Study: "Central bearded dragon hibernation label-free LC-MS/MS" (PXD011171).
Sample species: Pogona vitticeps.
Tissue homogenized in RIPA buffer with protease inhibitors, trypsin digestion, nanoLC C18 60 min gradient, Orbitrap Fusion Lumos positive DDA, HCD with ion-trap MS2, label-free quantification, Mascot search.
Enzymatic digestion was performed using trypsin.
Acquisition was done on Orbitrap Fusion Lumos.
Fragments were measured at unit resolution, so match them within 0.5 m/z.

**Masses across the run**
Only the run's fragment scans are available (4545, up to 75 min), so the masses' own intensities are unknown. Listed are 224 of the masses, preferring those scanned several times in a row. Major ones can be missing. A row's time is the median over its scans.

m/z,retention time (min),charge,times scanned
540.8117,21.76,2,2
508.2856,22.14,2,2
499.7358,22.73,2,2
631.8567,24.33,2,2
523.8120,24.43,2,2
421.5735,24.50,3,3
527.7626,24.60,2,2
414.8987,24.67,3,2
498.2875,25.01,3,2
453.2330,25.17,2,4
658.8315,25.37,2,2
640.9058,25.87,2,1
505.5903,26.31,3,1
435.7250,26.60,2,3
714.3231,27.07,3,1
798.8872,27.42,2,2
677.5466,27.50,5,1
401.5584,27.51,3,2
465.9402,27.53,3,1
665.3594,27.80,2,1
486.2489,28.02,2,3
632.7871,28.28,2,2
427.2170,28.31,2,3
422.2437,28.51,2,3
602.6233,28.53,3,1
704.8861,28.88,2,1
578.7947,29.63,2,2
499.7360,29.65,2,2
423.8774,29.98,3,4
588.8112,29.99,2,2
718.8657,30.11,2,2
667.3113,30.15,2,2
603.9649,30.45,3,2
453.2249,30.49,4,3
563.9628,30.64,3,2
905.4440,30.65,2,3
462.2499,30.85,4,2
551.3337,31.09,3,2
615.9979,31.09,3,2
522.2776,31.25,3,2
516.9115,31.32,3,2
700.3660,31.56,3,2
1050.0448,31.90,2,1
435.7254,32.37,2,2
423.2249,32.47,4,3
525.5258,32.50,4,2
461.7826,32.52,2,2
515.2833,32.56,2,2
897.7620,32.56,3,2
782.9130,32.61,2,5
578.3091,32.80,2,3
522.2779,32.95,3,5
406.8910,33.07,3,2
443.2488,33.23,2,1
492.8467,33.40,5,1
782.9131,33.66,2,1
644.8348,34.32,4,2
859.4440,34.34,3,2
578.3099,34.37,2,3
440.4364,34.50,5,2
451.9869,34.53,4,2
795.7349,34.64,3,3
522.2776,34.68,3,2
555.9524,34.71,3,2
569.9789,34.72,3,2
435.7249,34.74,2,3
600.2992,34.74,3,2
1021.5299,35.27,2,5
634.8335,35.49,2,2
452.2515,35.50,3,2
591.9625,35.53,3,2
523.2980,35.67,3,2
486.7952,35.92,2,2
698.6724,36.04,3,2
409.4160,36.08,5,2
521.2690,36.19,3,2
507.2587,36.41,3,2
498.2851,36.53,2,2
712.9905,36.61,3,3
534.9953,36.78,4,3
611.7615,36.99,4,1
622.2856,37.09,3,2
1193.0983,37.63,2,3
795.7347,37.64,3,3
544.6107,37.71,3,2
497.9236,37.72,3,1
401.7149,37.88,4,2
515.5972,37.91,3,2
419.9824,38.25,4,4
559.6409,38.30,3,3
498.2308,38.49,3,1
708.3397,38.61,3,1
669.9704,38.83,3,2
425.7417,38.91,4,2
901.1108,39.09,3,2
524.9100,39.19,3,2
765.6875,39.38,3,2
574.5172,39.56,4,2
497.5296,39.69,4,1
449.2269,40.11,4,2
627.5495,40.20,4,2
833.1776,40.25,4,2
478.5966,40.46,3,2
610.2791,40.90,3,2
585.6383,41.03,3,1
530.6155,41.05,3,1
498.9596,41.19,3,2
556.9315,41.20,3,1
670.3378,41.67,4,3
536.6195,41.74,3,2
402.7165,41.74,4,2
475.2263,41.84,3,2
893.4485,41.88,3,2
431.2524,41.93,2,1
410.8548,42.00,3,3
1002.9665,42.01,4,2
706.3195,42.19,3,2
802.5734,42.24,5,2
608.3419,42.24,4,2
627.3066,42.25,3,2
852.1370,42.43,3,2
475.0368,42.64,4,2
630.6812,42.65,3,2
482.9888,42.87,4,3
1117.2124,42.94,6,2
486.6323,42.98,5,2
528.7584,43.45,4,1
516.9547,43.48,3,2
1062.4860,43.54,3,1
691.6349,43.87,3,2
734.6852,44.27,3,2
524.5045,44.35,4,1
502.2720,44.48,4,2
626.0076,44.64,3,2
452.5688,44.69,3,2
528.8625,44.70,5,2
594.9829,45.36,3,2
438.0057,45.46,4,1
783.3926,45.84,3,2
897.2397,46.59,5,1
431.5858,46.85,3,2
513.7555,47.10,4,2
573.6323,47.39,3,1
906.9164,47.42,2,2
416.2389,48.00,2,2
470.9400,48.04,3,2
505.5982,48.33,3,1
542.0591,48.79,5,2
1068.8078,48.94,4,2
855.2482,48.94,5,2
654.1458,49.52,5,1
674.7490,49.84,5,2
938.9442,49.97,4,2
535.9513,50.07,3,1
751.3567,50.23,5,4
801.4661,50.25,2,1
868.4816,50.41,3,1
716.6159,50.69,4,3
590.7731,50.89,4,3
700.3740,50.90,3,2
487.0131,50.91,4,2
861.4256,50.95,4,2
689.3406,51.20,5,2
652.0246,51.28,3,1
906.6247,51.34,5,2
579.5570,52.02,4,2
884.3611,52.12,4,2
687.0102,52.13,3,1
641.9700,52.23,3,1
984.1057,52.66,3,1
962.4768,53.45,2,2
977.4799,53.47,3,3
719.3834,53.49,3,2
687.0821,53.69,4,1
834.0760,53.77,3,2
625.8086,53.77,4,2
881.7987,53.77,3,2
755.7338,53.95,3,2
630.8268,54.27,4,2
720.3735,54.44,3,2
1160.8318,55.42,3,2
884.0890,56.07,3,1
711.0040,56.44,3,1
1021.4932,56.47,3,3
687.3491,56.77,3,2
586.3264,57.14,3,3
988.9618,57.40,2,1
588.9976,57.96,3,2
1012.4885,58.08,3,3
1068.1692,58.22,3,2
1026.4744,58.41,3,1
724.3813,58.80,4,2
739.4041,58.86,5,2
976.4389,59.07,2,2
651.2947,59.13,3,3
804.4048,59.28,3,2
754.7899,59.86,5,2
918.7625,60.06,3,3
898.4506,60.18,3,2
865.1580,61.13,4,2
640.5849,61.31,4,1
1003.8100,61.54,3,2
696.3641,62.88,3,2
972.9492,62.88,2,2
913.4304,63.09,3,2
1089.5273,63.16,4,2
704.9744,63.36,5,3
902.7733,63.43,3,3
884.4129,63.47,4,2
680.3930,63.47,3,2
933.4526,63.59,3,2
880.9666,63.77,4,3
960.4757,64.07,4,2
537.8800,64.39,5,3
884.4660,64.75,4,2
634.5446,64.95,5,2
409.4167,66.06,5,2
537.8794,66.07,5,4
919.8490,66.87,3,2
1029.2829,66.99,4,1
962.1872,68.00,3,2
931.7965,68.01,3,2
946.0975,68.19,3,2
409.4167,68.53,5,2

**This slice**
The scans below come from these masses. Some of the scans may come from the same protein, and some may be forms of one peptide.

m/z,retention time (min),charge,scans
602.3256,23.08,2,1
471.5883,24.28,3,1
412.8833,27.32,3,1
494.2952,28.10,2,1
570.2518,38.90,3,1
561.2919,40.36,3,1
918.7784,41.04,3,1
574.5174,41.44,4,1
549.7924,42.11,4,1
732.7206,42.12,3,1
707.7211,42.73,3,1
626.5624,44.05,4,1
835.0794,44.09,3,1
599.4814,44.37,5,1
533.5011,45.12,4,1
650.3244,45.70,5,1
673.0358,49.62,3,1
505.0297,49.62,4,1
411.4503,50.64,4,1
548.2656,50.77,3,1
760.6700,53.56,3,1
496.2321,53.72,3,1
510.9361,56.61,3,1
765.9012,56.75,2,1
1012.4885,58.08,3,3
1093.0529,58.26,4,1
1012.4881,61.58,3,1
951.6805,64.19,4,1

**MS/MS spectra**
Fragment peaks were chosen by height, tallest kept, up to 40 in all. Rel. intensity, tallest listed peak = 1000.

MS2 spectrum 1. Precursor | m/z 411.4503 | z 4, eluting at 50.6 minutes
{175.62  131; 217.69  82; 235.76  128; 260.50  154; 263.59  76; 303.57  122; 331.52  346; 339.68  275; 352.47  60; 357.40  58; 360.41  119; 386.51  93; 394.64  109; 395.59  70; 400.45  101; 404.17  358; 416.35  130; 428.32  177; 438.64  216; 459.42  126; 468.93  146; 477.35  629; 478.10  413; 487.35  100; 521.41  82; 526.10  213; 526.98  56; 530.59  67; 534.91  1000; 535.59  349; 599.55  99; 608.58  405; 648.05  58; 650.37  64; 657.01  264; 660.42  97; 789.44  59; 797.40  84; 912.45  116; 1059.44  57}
Candidates, best first:
#1 MAGAPFDFESMKRR | 95%
From: Rab GDP dissociation inhibitor (GDI1, A0A6J0TM46)
Ion assignments:
b3	260.50
y2	331.52
y5^2	339.68
y6^2	404.17
b5	428.32
y10^3	438.64
y3	459.42
y7^2	477.35
y8-H2O^2	526.10
y8^2	534.91
y9-H2O^2	599.55
y9^2	608.58
b12^2 or y10^2	657.01

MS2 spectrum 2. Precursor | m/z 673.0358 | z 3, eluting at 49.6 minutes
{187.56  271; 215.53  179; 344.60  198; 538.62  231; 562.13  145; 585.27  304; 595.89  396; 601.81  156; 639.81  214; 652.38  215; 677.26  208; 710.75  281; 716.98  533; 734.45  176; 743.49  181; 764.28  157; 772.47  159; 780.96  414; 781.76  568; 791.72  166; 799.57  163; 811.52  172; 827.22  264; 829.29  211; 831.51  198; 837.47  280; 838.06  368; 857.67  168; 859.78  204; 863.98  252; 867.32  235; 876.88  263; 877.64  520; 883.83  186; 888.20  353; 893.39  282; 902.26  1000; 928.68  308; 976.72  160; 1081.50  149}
Candidates, best first:
#1 TLEIKELDVTSQESIRR | 99%
From: Retinol dehydrogenase 8-like (LOC110077992, A0A6J0TIA5)
Ion assignments:
y9^2	538.62
b5	585.27
y10^2	595.89
y15^3	601.81
y11^2	652.38
y12^2	716.98
y13^2	780.96
y14^2	837.47
y15^2	902.26

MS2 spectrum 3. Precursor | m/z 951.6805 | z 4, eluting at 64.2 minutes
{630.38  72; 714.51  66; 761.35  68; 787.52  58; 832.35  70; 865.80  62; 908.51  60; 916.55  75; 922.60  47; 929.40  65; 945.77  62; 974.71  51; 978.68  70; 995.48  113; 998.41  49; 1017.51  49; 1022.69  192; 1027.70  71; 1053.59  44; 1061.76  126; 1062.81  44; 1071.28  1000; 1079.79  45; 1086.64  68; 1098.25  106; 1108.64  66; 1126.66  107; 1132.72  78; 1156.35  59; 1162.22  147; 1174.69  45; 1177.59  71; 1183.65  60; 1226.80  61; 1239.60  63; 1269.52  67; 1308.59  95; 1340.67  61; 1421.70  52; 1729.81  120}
Candidates, best first:
#1 SVTKEELETC[Carbamidomethyl]M[Oxidation]IN[Deamidated]QPPGC[Carbamidomethyl]PEYTILSFMGGFHGR with an M+1 precursor | 40%
#2 SVTKEELETC[Carbamidomethyl]M[Oxidation]INQ[Deamidated]PPGC[Carbamidomethyl]PEYTILSFMGGFHGR with an M+1 precursor | 30%
#3 SVTKEELETC[Carbamidomethyl]MINQPP[Oxidation]GC[Carbamidomethyl]PEYTILSFMGGFHGR with an M+2 precursor | 10%
#4 SVTKEELETC[Carbamidomethyl]M[Oxidation]INQPPGC[Carbamidomethyl]PEYTILSFMGGFHGR with an M+2 precursor | 10%
From: 4-aminobutyrate aminotransferase, mitochondrial (ABAT, A0ABM5F077)
Ion assignments for the leading candidate:
y6	630.38
y7	761.35
b7	787.52
y8	908.51
b8	916.55
y9	995.48
b9	1017.51
y19^2	1061.76
y10	1108.64
y21-H2O^2	1174.69
b10	1177.59
y21^2	1183.65

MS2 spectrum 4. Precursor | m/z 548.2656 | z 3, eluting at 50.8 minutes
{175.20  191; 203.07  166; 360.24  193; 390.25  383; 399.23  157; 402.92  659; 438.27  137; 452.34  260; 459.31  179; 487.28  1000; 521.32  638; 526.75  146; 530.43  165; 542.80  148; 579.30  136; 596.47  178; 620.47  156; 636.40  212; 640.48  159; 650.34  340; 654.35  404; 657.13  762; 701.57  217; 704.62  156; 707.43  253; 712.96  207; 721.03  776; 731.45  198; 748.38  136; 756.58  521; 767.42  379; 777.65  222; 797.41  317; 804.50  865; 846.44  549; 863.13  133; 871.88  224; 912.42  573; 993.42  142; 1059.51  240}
Candidates, best first:
#1 RMAGAPFDFESMKR | 99%
From: Rab GDP dissociation inhibitor (GDI1, A0A6J0TM46)
Ion assignments:
y1	175.20
b4-NH3 or y6^2	399.23
a5	459.31
b5	487.28
y4	521.32
y8^2	530.43
b11-H2O^2	596.47
y5	650.34
b7	731.45
y6	797.41
b8	846.44
y7	912.42
b9	993.42
y8	1059.51

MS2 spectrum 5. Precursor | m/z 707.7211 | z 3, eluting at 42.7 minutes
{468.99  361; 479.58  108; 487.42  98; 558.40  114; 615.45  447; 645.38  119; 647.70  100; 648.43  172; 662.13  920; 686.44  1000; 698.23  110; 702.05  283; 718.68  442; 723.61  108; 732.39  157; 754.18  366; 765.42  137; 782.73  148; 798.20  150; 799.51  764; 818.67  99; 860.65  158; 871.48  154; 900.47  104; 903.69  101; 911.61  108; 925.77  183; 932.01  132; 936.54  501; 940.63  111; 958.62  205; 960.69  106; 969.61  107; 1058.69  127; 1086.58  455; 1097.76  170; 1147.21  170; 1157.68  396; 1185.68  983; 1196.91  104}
Candidates, best first:
#1 AIVRSSLSGSQVHLAGAAGSPR | 99%
From: Proline-rich transmembrane protein 2 isoform X1 (PRRT2, A0A6J0U1L7)
Ion assignments:
y10^2	468.99
b14^3 or b10^2	479.58
y5	487.42
y6	558.40
y7	615.45
y14-H2O^2	645.38
b13^2	662.13
y8	686.44
y15^2	698.23
prec-H2O^3	702.05
b14^2	718.68
b15^2	754.18
b16^2	782.73
y17^2	798.20
y9	799.51
b9	871.48
b20^2	925.77
y10	936.54
b10-H2O	940.63
b10	958.62
b11	1086.58
b12	1185.68

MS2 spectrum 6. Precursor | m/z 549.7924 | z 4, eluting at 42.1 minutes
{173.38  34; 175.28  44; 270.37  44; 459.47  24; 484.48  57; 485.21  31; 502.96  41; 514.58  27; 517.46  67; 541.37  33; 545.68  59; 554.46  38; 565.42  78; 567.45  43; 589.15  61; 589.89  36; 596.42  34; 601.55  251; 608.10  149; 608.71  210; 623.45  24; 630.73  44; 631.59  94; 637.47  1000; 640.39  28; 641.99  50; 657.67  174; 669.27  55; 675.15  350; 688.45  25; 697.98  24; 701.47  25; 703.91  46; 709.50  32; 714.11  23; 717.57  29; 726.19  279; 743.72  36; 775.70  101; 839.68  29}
Candidates, best first:
#1 SSLSGSQVHLAGAAGSPRASLSR | 99%
From: Proline-rich transmembrane protein 2 isoform X1 (PRRT2, A0A6J0U1L7)
Ion assignments:
y12^2	565.42
y19^3 or b20^3	608.10
y20^3	637.47
y14^2	657.67
y21^3 or b22^3	675.15
y15^2	726.19
y16^2	775.70
y17^2	839.68

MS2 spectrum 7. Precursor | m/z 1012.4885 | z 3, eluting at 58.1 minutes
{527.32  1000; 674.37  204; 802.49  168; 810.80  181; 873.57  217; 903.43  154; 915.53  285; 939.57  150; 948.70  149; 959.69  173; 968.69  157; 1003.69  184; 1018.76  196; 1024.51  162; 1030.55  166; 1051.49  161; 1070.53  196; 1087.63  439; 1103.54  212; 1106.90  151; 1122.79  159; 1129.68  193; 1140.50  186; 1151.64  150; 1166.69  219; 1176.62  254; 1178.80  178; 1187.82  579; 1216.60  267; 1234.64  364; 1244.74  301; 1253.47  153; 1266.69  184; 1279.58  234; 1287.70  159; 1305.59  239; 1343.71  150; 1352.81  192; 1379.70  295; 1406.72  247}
Candidates, best first:
#1 TTESENPIEDNKGTLTAFGDLKFPPNAE | 99%
From: Tachykinin-3 (TAC3, A0ABM5FCP6)
Ion assignments:
y5	527.32
y6	674.37
y7	802.49
y15^2	810.80
y17^2	903.43
y8	915.53
b19^2	1003.69
y9	1030.55
y10-NH3	1070.53
y10	1087.63
y22-H2O^2	1178.80
y22^2	1187.82
y11-H2O	1216.60
y11	1234.64
y23^2	1244.74
y12-H2O	1287.70
y12	1305.59
y25^2	1352.81
y13	1406.72

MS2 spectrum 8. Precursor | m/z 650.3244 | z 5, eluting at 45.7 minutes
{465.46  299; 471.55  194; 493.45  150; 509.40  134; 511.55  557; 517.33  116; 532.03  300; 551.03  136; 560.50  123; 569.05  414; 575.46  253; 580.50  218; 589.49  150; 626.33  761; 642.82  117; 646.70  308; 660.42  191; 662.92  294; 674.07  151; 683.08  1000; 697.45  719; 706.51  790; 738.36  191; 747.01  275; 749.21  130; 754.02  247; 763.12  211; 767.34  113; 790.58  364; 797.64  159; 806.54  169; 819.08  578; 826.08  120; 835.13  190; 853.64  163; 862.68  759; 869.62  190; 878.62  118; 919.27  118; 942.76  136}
Candidates, best first: no reliable match

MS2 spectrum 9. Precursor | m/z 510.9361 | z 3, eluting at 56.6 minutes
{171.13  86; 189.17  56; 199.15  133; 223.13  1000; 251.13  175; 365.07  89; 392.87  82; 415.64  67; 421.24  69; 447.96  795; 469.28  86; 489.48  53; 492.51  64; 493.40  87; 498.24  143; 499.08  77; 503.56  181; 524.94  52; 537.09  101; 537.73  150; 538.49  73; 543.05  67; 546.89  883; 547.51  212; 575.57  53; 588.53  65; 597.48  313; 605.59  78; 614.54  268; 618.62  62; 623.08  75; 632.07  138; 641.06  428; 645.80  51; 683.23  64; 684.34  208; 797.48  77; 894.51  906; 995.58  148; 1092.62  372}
Candidates, best first:
#1 SYSTPTPLSKFFR | 99%
From: Breast carcinoma-amplified sequence 1 isoform X1 (BCAS1, A0ABM5G5J9)
Ion assignments:
a2	223.13
b2	251.13
y9^3	365.07
y10-H2O^3 or y10-NH3^3	392.87
b4-H2O	421.24
y7^2	447.96
y3	469.28
y8-H2O^2	489.48
y8^2	498.24
y9-H2O^2	537.73
y9^2	546.89
y10-H2O^2	588.53
y10^2 or y4	597.48
b11^2	605.59
y11-H2O^2	632.07
y11^2	641.06
y5	684.34
y6	797.48
y7	894.51
y8	995.58
y9	1092.62

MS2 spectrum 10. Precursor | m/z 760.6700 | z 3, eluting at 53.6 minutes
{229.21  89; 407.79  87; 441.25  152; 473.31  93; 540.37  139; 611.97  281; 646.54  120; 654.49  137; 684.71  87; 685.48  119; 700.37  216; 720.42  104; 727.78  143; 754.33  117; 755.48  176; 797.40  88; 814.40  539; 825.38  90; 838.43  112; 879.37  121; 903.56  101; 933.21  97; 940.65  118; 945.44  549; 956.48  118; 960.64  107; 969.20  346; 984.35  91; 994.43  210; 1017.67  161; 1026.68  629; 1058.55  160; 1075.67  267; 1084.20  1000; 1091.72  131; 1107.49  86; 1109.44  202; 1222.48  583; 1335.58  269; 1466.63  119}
Candidates, best first:
#1 IDDGYRLC[Carbamidomethyl]NDLMNC[Carbamidomethyl]VHER | 99%
From: Protein kinase C and casein kinase substrate in neurons protein 1 isoform X1 (PACSIN1, A0ABM5G786)
Ion assignments:
b2	229.21
y6^2	407.79
y3	441.25
y7^2	473.31
y4	540.37
b10^2	611.97
y15^3	646.54
y16^3	684.71
y5	700.37
b6	720.42
y6-NH3	797.40
y6	814.40
y14^2	940.65
y7	945.44
y15^2	969.20
y16-H2O^2	1017.67
y16^2	1026.68
y8	1058.55
y17^2	1084.20
b9	1107.49
b10	1222.48
b11	1335.58
b12	1466.63

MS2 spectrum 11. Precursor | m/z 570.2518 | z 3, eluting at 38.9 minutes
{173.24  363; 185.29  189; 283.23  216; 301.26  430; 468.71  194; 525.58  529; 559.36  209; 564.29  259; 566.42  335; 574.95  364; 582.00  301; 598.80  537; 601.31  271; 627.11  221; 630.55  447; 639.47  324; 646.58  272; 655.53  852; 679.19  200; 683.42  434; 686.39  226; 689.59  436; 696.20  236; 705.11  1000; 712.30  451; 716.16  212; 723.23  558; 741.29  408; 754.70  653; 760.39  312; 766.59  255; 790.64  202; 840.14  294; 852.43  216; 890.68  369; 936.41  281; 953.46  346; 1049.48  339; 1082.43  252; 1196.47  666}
Candidates, best first:
#1 DGQVINETSHHDDLE | 99%
From: Vimentin (VIM, A0A6J0UNM8)
Ion assignments:
b2	173.24
b3-H2O	283.23
b3	301.26
prec-H2O^3	564.29
y10^2	598.80
y11-H2O^2	646.58
y11^2	655.53
y12-H2O^2 or y12-NH3^2	696.20
y12^2	705.11
b13-H2O^2	716.16
y7	852.43
y8	953.46
y9	1082.43
y10	1196.47

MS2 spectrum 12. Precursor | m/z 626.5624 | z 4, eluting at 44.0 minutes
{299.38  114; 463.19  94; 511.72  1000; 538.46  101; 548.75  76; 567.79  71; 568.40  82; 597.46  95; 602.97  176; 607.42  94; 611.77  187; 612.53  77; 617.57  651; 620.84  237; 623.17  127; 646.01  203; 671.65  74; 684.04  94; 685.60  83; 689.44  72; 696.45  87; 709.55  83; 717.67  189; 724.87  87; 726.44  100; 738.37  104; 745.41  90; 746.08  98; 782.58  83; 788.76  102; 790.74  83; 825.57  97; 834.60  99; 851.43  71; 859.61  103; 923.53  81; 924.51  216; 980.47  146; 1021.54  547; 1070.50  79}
Candidates, best first:
#1 KVAPPNNDSFGNQLPPMHQQQR | 90%
From: Far upstream element-binding protein 1 (FUBP1, A0A6J0TS63)
Ion assignments:
b3	299.38
y8^2	511.72
y9^2	567.79
b6	607.42
b13^2	685.60
y5	696.45
y12^2	717.67
b15^2 or y13^2	790.74
y14-H2O^2	825.57
y14^2	834.60
b9	923.53
y7	924.51
y8	1021.54
b10	1070.50

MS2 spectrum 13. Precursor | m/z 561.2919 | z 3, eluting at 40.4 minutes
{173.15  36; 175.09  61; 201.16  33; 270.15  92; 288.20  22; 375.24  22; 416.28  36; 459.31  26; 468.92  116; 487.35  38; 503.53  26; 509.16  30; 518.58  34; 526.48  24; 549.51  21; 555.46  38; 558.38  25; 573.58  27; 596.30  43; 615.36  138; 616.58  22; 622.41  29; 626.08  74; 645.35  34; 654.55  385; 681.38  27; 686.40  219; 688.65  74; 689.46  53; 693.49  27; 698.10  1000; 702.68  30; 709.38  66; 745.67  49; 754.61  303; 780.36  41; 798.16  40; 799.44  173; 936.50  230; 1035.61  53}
Against scan 5, this peptide measures about 439.29 Da lighter. Recurring here: scan 5's y6, y7, y8, y9, y10, y10^2, y15^2 and y17^2.
Candidates, best first:
#1 SSLSGSQVHLAGAAGSPR | 99%
From: Proline-rich transmembrane protein 2 isoform X1 (PRRT2, A0A6J0U1L7)
Ion assignments:
b3-H2O	270.15
b3	288.20
b4	375.24
y4	416.28
y10^2	468.92
y5	487.35
y6	558.38
y7	615.36
y13^2	626.08
y14-H2O^2	645.35
y14^2	654.55
y8	686.40
y15^2	698.10
y16^2 or b17^2	754.61
y17^2	798.16
y9	799.44
y10	936.50
y11	1035.61

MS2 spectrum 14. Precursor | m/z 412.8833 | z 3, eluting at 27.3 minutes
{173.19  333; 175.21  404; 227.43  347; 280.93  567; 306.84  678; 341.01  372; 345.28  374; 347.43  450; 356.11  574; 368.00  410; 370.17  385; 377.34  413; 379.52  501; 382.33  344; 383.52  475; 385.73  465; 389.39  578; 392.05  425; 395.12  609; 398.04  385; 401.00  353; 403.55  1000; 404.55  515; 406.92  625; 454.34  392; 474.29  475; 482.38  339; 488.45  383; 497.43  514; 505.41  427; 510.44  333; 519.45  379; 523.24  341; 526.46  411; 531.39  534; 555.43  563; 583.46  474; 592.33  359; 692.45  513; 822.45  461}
Candidates, best first:
#1 ASKKTESC[Carbamidomethyl]LGR | 99%
From: Phosphatidylinositide phosphatase SAC2 isoform X1 (INPP5F, A0ABM5G1P3)
Ion assignments:
y1	175.21
y3	345.28
y4	505.41
y10^2	583.46
y5	592.33
y7	822.45

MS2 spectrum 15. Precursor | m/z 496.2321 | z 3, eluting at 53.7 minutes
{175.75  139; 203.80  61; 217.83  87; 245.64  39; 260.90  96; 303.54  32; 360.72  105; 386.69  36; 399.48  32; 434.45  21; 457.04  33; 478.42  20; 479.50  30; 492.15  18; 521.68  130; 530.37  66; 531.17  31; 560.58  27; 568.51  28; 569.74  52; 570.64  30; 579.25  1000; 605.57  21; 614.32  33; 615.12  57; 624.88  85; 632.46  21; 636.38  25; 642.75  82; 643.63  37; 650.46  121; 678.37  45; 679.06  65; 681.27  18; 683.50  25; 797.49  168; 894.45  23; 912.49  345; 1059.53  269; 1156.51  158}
Relative to scan 1, the neutral mass is about 156.10 Da lighter. Moved by the same mass, divided by the ion's charge: scan 1's y7^2 to 399.48 (y6^2 here), y8^2 to 457.04 (y7^2 here), y9^2 to 530.37 (y8^2 here).
Candidates, best first:
#1 MAGAPFDFESMKR | 99%
From: Rab GDP dissociation inhibitor (GDI1, A0A6J0TM46)
Ion assignments:
y3^2	217.83
y6^2	399.48
y3	434.45
y7^2	457.04
y8^2	530.37
y9^2	579.25
y10-H2O^2	605.57
y10^2	614.32
y5-H2O	632.46
y11^2	642.75
y5	650.46
y12^2	678.37
y6	797.49
y7-H2O	894.45
y7	912.49
y8	1059.53
y9	1156.51

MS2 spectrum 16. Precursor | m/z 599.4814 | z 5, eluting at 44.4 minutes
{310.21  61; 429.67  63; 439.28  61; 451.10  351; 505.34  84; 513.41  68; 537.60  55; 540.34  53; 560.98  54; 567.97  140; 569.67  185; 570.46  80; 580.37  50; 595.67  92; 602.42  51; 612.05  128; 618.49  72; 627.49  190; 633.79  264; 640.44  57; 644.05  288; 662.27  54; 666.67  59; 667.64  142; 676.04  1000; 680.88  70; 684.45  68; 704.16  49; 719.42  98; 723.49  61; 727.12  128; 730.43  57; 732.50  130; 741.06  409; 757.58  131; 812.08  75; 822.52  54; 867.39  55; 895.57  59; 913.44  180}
Candidates, best first:
#1 APFNNQKLPPDEEYPDLSAHNNHM[Oxidation]AK | 90%
From: creatine kinase (CKB, A0A6J0UZ67)
Ion assignments:
y13^3	505.34
y9^2	513.41
y10^2	569.67
b11^2	612.05
y11^2	627.49
y12^2	676.04
y6	730.43
b13^2	741.06
y13^2	757.58
y7	867.39
b8-H2O	895.57
b8	913.44

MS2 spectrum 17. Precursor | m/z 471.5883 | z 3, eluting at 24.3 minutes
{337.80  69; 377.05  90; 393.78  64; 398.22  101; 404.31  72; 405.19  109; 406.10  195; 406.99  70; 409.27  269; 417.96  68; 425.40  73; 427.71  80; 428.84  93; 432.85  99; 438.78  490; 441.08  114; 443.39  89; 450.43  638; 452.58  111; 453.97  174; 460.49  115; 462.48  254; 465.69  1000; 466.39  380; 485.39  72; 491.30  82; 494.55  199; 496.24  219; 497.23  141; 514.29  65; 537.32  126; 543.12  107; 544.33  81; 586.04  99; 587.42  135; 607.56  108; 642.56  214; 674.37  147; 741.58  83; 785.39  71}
Candidates, best first:
#1 QAKADPQHKPHR | 99%
From: Atypical kinase COQ8A, mitochondrial (COQ8A, A0A6J0UWB3)
Ion assignments:
y5^2	337.80
y3	409.27
b8^2	438.78
y7^2	450.43
prec-H2O^3	465.69
b5-H2O	496.24
b5	514.29
y4	537.32
y10^2	607.56
y5	674.37
y6-NH3	785.39

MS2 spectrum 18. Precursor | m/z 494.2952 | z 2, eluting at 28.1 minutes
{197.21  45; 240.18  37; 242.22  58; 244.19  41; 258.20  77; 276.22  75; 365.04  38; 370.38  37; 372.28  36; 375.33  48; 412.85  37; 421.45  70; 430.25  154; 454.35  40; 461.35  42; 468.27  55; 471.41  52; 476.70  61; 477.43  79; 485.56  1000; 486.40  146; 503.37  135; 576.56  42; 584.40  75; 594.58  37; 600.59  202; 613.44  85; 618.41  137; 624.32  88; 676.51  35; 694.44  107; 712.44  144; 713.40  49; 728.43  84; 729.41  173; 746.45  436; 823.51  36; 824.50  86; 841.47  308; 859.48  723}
Candidates, best first:
#1 KLQDKVEK | 99%
From: Protein kinase C and casein kinase substrate in neurons protein 1 isoform X1 (PACSIN1, A0ABM5G786)
Ion assignments:
b2	242.22
y2-H2O	258.20
y2	276.22
b3	370.38
y3	375.33
y7^2	430.25
b4-NH3	468.27
prec-H2O^2	485.56
y4	503.37
b5	613.44
y5	618.41
b6-H2O	694.44
b6	712.44
b6 13C	713.40
y6-H2O	728.43
y6-NH3	729.41
y6	746.45
b7-H2O	823.51
b7-NH3	824.50
b7	841.47
y7	859.48

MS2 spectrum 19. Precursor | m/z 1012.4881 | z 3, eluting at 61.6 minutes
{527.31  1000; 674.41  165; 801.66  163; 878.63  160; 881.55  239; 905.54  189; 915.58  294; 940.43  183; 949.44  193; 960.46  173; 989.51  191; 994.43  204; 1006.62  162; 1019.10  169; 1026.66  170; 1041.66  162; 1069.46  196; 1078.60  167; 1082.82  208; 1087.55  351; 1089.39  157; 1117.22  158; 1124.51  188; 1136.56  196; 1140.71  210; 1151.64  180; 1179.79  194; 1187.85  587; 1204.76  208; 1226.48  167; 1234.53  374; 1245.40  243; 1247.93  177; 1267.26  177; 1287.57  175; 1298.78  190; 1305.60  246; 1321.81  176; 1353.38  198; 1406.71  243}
The same precursor as scan 7, but 3 min later. The peaks in common include scan 7's y5, y6, y8, y10, y11, y12, y13 and y22^2.
Candidates, best first:
#1 TTESENPIEDNKGTLTAFGDLKFPPNAE | 90%
From: Tachykinin-3 (TAC3, A0ABM5FCP6)
Ion assignments:
y5	527.31
y6	674.41
y8	915.58
y18^2	960.46
b19-H2O^2	994.43
prec-H2O^3	1006.62
y10-H2O	1069.46
y20^2	1082.82
y10	1087.55
y22^2	1187.85
y11	1234.53
y12-H2O	1287.57
y12	1305.60
y13	1406.71

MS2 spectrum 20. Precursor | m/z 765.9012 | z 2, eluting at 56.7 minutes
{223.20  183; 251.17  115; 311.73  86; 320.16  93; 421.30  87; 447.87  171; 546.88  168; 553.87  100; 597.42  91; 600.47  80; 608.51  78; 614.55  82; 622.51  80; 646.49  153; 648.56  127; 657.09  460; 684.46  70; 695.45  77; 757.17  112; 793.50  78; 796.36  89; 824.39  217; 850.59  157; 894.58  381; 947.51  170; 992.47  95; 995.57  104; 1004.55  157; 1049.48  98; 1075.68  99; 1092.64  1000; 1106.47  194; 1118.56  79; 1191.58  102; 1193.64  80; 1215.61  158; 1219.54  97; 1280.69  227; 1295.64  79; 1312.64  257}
The same neutral mass as scan 9, in a different charge state and at about the same time. The peaks in common include scan 9's b2, y5, y7, y7^2, y8, y9 and y9^2.
Candidates, best first:
#1 SYSTPTPLSKFFR | 99%
From: Breast carcinoma-amplified sequence 1 isoform X1 (BCAS1, A0ABM5G5J9)
Ion assignments:
a2	223.20
b2	251.17
b3-H2O	320.16
b4-H2O	421.30
y7^2	447.87
y9^2	546.88
y4	597.42
y5	684.46
prec-H2O^2	757.17
y7	894.58
y8	995.57
y9-NH3	1075.68
y9	1092.64
b11-H2O	1191.58
y10	1193.64
y11	1280.69

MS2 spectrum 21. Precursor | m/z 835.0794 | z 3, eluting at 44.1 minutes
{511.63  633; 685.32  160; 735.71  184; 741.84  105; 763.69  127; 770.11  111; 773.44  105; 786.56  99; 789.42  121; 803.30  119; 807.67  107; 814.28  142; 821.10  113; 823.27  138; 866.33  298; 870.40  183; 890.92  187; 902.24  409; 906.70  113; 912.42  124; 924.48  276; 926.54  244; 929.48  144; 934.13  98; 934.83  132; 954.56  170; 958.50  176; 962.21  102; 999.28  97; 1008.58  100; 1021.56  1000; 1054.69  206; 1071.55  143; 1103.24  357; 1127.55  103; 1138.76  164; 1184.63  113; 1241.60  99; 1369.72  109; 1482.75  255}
The same neutral mass as scan 12, in a different charge state and at about the same time. The peaks in common include scan 12's b13^2, y7, y8 and y8^2.
Candidates, best first:
#1 KVAPPNNDSFGNQLPPMHQQQR | 90%
From: Far upstream element-binding protein 1 (FUBP1, A0A6J0TS63)
Ion assignments:
y8^2	511.63
b13^2	685.32
b14^2	741.84
y7	924.48
y8	1021.56
y18^2	1054.69
y19^2	1103.24
b11	1127.55
y20^2	1138.76
b12	1241.60
b13	1369.72
b14	1482.75

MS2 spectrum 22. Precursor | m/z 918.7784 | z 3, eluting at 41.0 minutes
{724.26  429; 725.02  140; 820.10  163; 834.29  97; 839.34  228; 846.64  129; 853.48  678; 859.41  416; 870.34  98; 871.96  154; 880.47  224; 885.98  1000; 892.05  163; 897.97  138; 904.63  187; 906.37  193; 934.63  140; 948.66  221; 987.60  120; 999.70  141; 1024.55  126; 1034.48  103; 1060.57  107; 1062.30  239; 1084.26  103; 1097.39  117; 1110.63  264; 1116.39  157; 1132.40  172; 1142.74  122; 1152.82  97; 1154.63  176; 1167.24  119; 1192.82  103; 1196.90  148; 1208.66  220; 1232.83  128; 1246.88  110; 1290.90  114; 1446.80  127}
Candidates, best first:
#1 SWAAGREERQPLQEEQPEAAAGTSR | 90%
From: Neurosecretory protein VGF (VGF, A0A6J0TCD3)
Ion assignments:
b14^2	820.10
y9	859.41
b8-NH3	870.34
y17^2	934.63
b16^2	948.66
y10	987.60
b19^2	1097.39
y11	1116.39
b10-NH3	1154.63
b22^2 or y22-H2O^2	1196.90
b24^2	1290.90

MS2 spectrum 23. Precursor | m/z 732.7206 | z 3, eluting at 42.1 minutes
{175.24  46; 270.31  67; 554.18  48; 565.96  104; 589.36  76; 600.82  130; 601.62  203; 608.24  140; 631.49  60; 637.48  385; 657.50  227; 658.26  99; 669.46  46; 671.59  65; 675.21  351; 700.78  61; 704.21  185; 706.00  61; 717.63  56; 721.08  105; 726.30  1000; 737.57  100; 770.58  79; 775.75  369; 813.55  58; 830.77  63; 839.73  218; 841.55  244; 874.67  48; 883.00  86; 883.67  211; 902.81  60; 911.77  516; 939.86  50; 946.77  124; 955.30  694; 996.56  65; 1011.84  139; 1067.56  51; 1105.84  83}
The same neutral mass as scan 6, at another charge and at about the same time. Recurring here: that scan's y14^2, y15^2, y16^2, y17^2 and y20^3.
Candidates, best first:
#1 SSLSGSQVHLAGAAGSPRASLSR | 99%
From: Proline-rich transmembrane protein 2 isoform X1 (PRRT2, A0A6J0U1L7)
Ion assignments:
y13^2	600.82
y19^3 or b20^3	608.24
y20^3	637.48
y14^2	657.50
b16^2	706.00
y15^2	726.30
y16^2	775.75
y17^2	839.73
y18^2	883.00
y19^2 or b20^2	911.77
y20^2	955.30
b10	996.56
y21^2 or b22^2	1011.84
b11	1067.56

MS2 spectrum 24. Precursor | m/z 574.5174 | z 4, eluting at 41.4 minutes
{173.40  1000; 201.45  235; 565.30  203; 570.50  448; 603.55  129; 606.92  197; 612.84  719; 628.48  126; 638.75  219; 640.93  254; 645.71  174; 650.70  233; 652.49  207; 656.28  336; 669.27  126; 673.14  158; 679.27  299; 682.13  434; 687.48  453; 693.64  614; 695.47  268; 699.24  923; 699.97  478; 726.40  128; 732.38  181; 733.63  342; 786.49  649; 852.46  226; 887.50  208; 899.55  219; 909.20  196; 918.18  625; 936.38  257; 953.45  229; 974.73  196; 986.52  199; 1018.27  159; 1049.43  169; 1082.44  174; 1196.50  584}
Compared with scan 11, the neutral mass is about 586.31 Da heavier. Recurring here: scan 11's y7, y8, y9 and y10. Moved by the same mass: that scan's b3 to 887.50 (b8 here).
Candidates, best first:
#1 TVETRDGQVINETSHHDDLE | 99%
From: Vimentin (VIM, A0A6J0UNM8)
Ion assignments:
y5	628.48
b17^3	640.93
y17^3	656.28
b18^3	679.27
y18^3	699.24
y19^3	732.38
y7	852.46
b8	887.50
y8	953.45
y17-H2O^2	974.73
b9	986.52
b18^2	1018.27
y9	1082.44
y10	1196.50

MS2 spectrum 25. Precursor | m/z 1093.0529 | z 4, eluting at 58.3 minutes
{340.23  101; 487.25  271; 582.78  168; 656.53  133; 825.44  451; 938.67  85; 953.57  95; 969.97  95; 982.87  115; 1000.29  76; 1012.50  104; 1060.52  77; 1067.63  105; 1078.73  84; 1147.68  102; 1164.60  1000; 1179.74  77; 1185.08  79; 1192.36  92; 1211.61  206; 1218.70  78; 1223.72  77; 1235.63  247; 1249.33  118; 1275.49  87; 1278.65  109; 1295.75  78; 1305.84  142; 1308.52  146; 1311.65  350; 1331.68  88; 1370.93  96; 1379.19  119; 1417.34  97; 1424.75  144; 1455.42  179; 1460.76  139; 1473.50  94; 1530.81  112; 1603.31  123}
Candidates, best first:
#1 TVTFPC[Carbamidomethyl]ETKGNPQPAVFWQKEGSQNLLFPNQPLQPNTR | 90%
From: Roundabout homolog 2 isoform X1 (ROBO2, A0ABM5FXJ6)
Ion assignments:
y4	487.25
y10^2	582.78
y11^2	656.53
y7	825.44
y8	953.57
y9	1067.63
y10	1164.60
b11-NH3	1218.70
b21^2	1223.72
b11	1235.63
y33^3	1275.49
b23^2	1295.75
y11	1311.65
y12	1424.75
y25^2	1455.42
b13	1460.76
b26^2	1473.50
b28^2	1603.31

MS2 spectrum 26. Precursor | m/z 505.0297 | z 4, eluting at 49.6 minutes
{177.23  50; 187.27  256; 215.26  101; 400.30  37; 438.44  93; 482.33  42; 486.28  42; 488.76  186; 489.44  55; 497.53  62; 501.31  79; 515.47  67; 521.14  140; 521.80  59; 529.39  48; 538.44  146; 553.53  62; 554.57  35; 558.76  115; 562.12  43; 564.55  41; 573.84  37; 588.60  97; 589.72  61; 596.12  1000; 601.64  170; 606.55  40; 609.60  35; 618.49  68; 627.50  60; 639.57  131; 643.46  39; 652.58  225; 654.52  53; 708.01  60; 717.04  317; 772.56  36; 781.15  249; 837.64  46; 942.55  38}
The same neutral mass as scan 2, at another charge and at about the same time. Shared peaks include scan 2's y9^2, y10^2, y11^2, y12^2, y13^2, y14^2 and y15^3.
Candidates, best first:
#1 TLEIKELDVTSQESIRR | 99%
From: Retinol dehydrogenase 8-like (LOC110077992, A0A6J0TIA5)
Ion assignments:
a2	187.27
b2	215.26
y7^2	438.44
y8^2	488.76
y13^3 or b9^2	521.14
y9^2	538.44
y14^3	558.76
y10^2	596.12
y15^3	601.64
y16^3	639.57
y11^2	652.58
y12^2	717.04
y13^2	781.15
y14^2	837.64
b8	942.55

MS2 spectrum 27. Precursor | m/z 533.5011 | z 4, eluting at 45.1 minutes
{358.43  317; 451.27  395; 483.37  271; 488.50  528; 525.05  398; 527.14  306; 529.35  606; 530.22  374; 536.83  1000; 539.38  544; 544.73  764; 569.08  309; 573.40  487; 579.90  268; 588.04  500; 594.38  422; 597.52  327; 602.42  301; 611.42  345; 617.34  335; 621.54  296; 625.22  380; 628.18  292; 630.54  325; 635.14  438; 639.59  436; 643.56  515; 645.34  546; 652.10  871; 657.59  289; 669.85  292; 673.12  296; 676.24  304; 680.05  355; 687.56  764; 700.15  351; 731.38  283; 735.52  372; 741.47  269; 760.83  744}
Candidates, best first:
#1 WLHC[Carbamidomethyl]MTDDPPTTHPPVAR | 90%
From: NADH dehydrogenase [ubiquinone] 1 alpha subcomplex subunit 12 (NDUFA12, A0A6J0VF39)
Ion assignments:
y9^2	488.50
y10^2	536.83
y5	539.38
y11^2	594.38
y12^2	652.10
y6	676.24

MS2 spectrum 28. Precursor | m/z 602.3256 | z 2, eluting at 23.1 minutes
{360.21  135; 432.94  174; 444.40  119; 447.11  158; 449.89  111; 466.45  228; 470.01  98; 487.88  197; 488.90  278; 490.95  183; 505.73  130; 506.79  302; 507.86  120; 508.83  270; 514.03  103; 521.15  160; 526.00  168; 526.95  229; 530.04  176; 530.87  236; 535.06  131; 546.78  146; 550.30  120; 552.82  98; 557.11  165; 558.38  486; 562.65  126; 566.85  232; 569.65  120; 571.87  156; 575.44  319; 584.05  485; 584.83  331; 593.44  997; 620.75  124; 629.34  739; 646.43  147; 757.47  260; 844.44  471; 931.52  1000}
Candidates, best first:
#1 SGKSSKAGGPATR | 99%
From: Neurosecretory protein VGF (VGF, A0A6J0TCD3)
Ion assignments:
b4	360.21
y4	444.40
b5	447.11
y10^2	466.45
y6	558.38
b6	575.44
prec-H2O^2	593.44
y7	629.34
b7	646.43
y8	757.47
y9	844.44
y10	931.52

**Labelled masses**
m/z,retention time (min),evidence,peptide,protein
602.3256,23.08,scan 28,SGKSSKAGGPATR,VGF
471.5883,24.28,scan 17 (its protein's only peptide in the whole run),QAKADPQHKPHR,COQ8A (rests on one peptide)
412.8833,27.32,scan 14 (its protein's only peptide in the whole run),ASKKTESC[Carbamidomethyl]LGR,INPP5F (rests on one peptide)
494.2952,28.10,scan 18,KLQDKVEK,PACSIN1
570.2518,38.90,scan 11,DGQVINETSHHDDLE,VIM
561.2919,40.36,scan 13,SSLSGSQVHLAGAAGSPR,PRRT2
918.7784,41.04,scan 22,SWAAGREERQPLQEEQPEAAAGTSR,VGF
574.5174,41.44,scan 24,TVETRDGQVINETSHHDDLE,VIM
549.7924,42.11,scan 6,SSLSGSQVHLAGAAGSPRASLSR,PRRT2
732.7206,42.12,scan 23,SSLSGSQVHLAGAAGSPRASLSR,PRRT2
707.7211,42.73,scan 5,AIVRSSLSGSQVHLAGAAGSPR,PRRT2
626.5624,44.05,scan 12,KVAPPNNDSFGNQLPPMHQQQR,FUBP1
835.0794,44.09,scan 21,KVAPPNNDSFGNQLPPMHQQQR,FUBP1
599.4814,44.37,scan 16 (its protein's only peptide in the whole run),APFNNQKLPPDEEYPDLSAHNNHM[Oxidation]AK,CKB (rests on one peptide)
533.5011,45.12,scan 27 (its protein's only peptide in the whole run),WLHC[Carbamidomethyl]MTDDPPTTHPPVAR,NDUFA12 (rests on one peptide)
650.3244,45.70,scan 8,unassigned,-
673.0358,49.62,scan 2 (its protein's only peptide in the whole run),TLEIKELDVTSQESIRR,Retinol dehydrogenase 8-like (A0A6J0TIA5) (rests on one peptide)
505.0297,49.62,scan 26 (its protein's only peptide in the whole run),TLEIKELDVTSQESIRR,Retinol dehydrogenase 8-like (A0A6J0TIA5) (rests on one peptide)
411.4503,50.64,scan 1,MAGAPFDFESMKRR,GDI1
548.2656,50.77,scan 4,RMAGAPFDFESMKR,GDI1
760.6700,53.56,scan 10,IDDGYRLC[Carbamidomethyl]NDLMNC[Carbamidomethyl]VHER,PACSIN1
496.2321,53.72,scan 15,MAGAPFDFESMKR,GDI1
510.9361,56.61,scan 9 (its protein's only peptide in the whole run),SYSTPTPLSKFFR,BCAS1 (rests on one peptide)
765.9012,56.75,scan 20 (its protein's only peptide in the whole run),SYSTPTPLSKFFR,BCAS1 (rests on one peptide)
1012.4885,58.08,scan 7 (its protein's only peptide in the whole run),TTESENPIEDNKGTLTAFGDLKFPPNAE,TAC3 (rests on one peptide)
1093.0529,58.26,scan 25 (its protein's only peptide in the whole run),TVTFPC[Carbamidomethyl]ETKGNPQPAVFWQKEGSQNLLFPNQPLQPNTR,ROBO2 (rests on one peptide)
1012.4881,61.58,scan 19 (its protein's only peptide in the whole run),TTESENPIEDNKGTLTAFGDLKFPPNAE,TAC3 (rests on one peptide)
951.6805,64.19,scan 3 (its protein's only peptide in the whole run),SVTKEELETC[Carbamidomethyl]M[Oxidation]IN[Deamidated]QPPGC[Carbamidomethyl]PEYTILSFMGGFHGR with an M+1 precursor (modification uncertain),ABAT (rests on one peptide)

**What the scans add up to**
- Scans 1, 4 and 15: 3 peptides of Rab GDP dissociation inhibitor (GDI1, A0A6J0TM46). These scans cover residues 423-437 of its 447 residues.
- Scans 5, 6, 13 and 23: 3 peptides of Proline-rich transmembrane protein 2 isoform X1 (PRRT2, A0A6J0U1L7). These scans cover residues 197-223 of its 314 residues.
- Scans 10 and 18: 2 peptides of Protein kinase C and casein kinase substrate in neurons protein 1 isoform X1 (PACSIN1, A0ABM5G786). These scans cover residues 32-49 and 190-197 of its 445 residues.
- Scans 11 and 24: 2 peptides of Vimentin (VIM, A0A6J0UNM8). These scans cover residues 444-463 of its 463 residues.
- Scans 22 and 28: 2 peptides of Neurosecretory protein VGF (VGF, A0A6J0TCD3). These scans cover residues 208-232 and 473-485 of its 610 residues.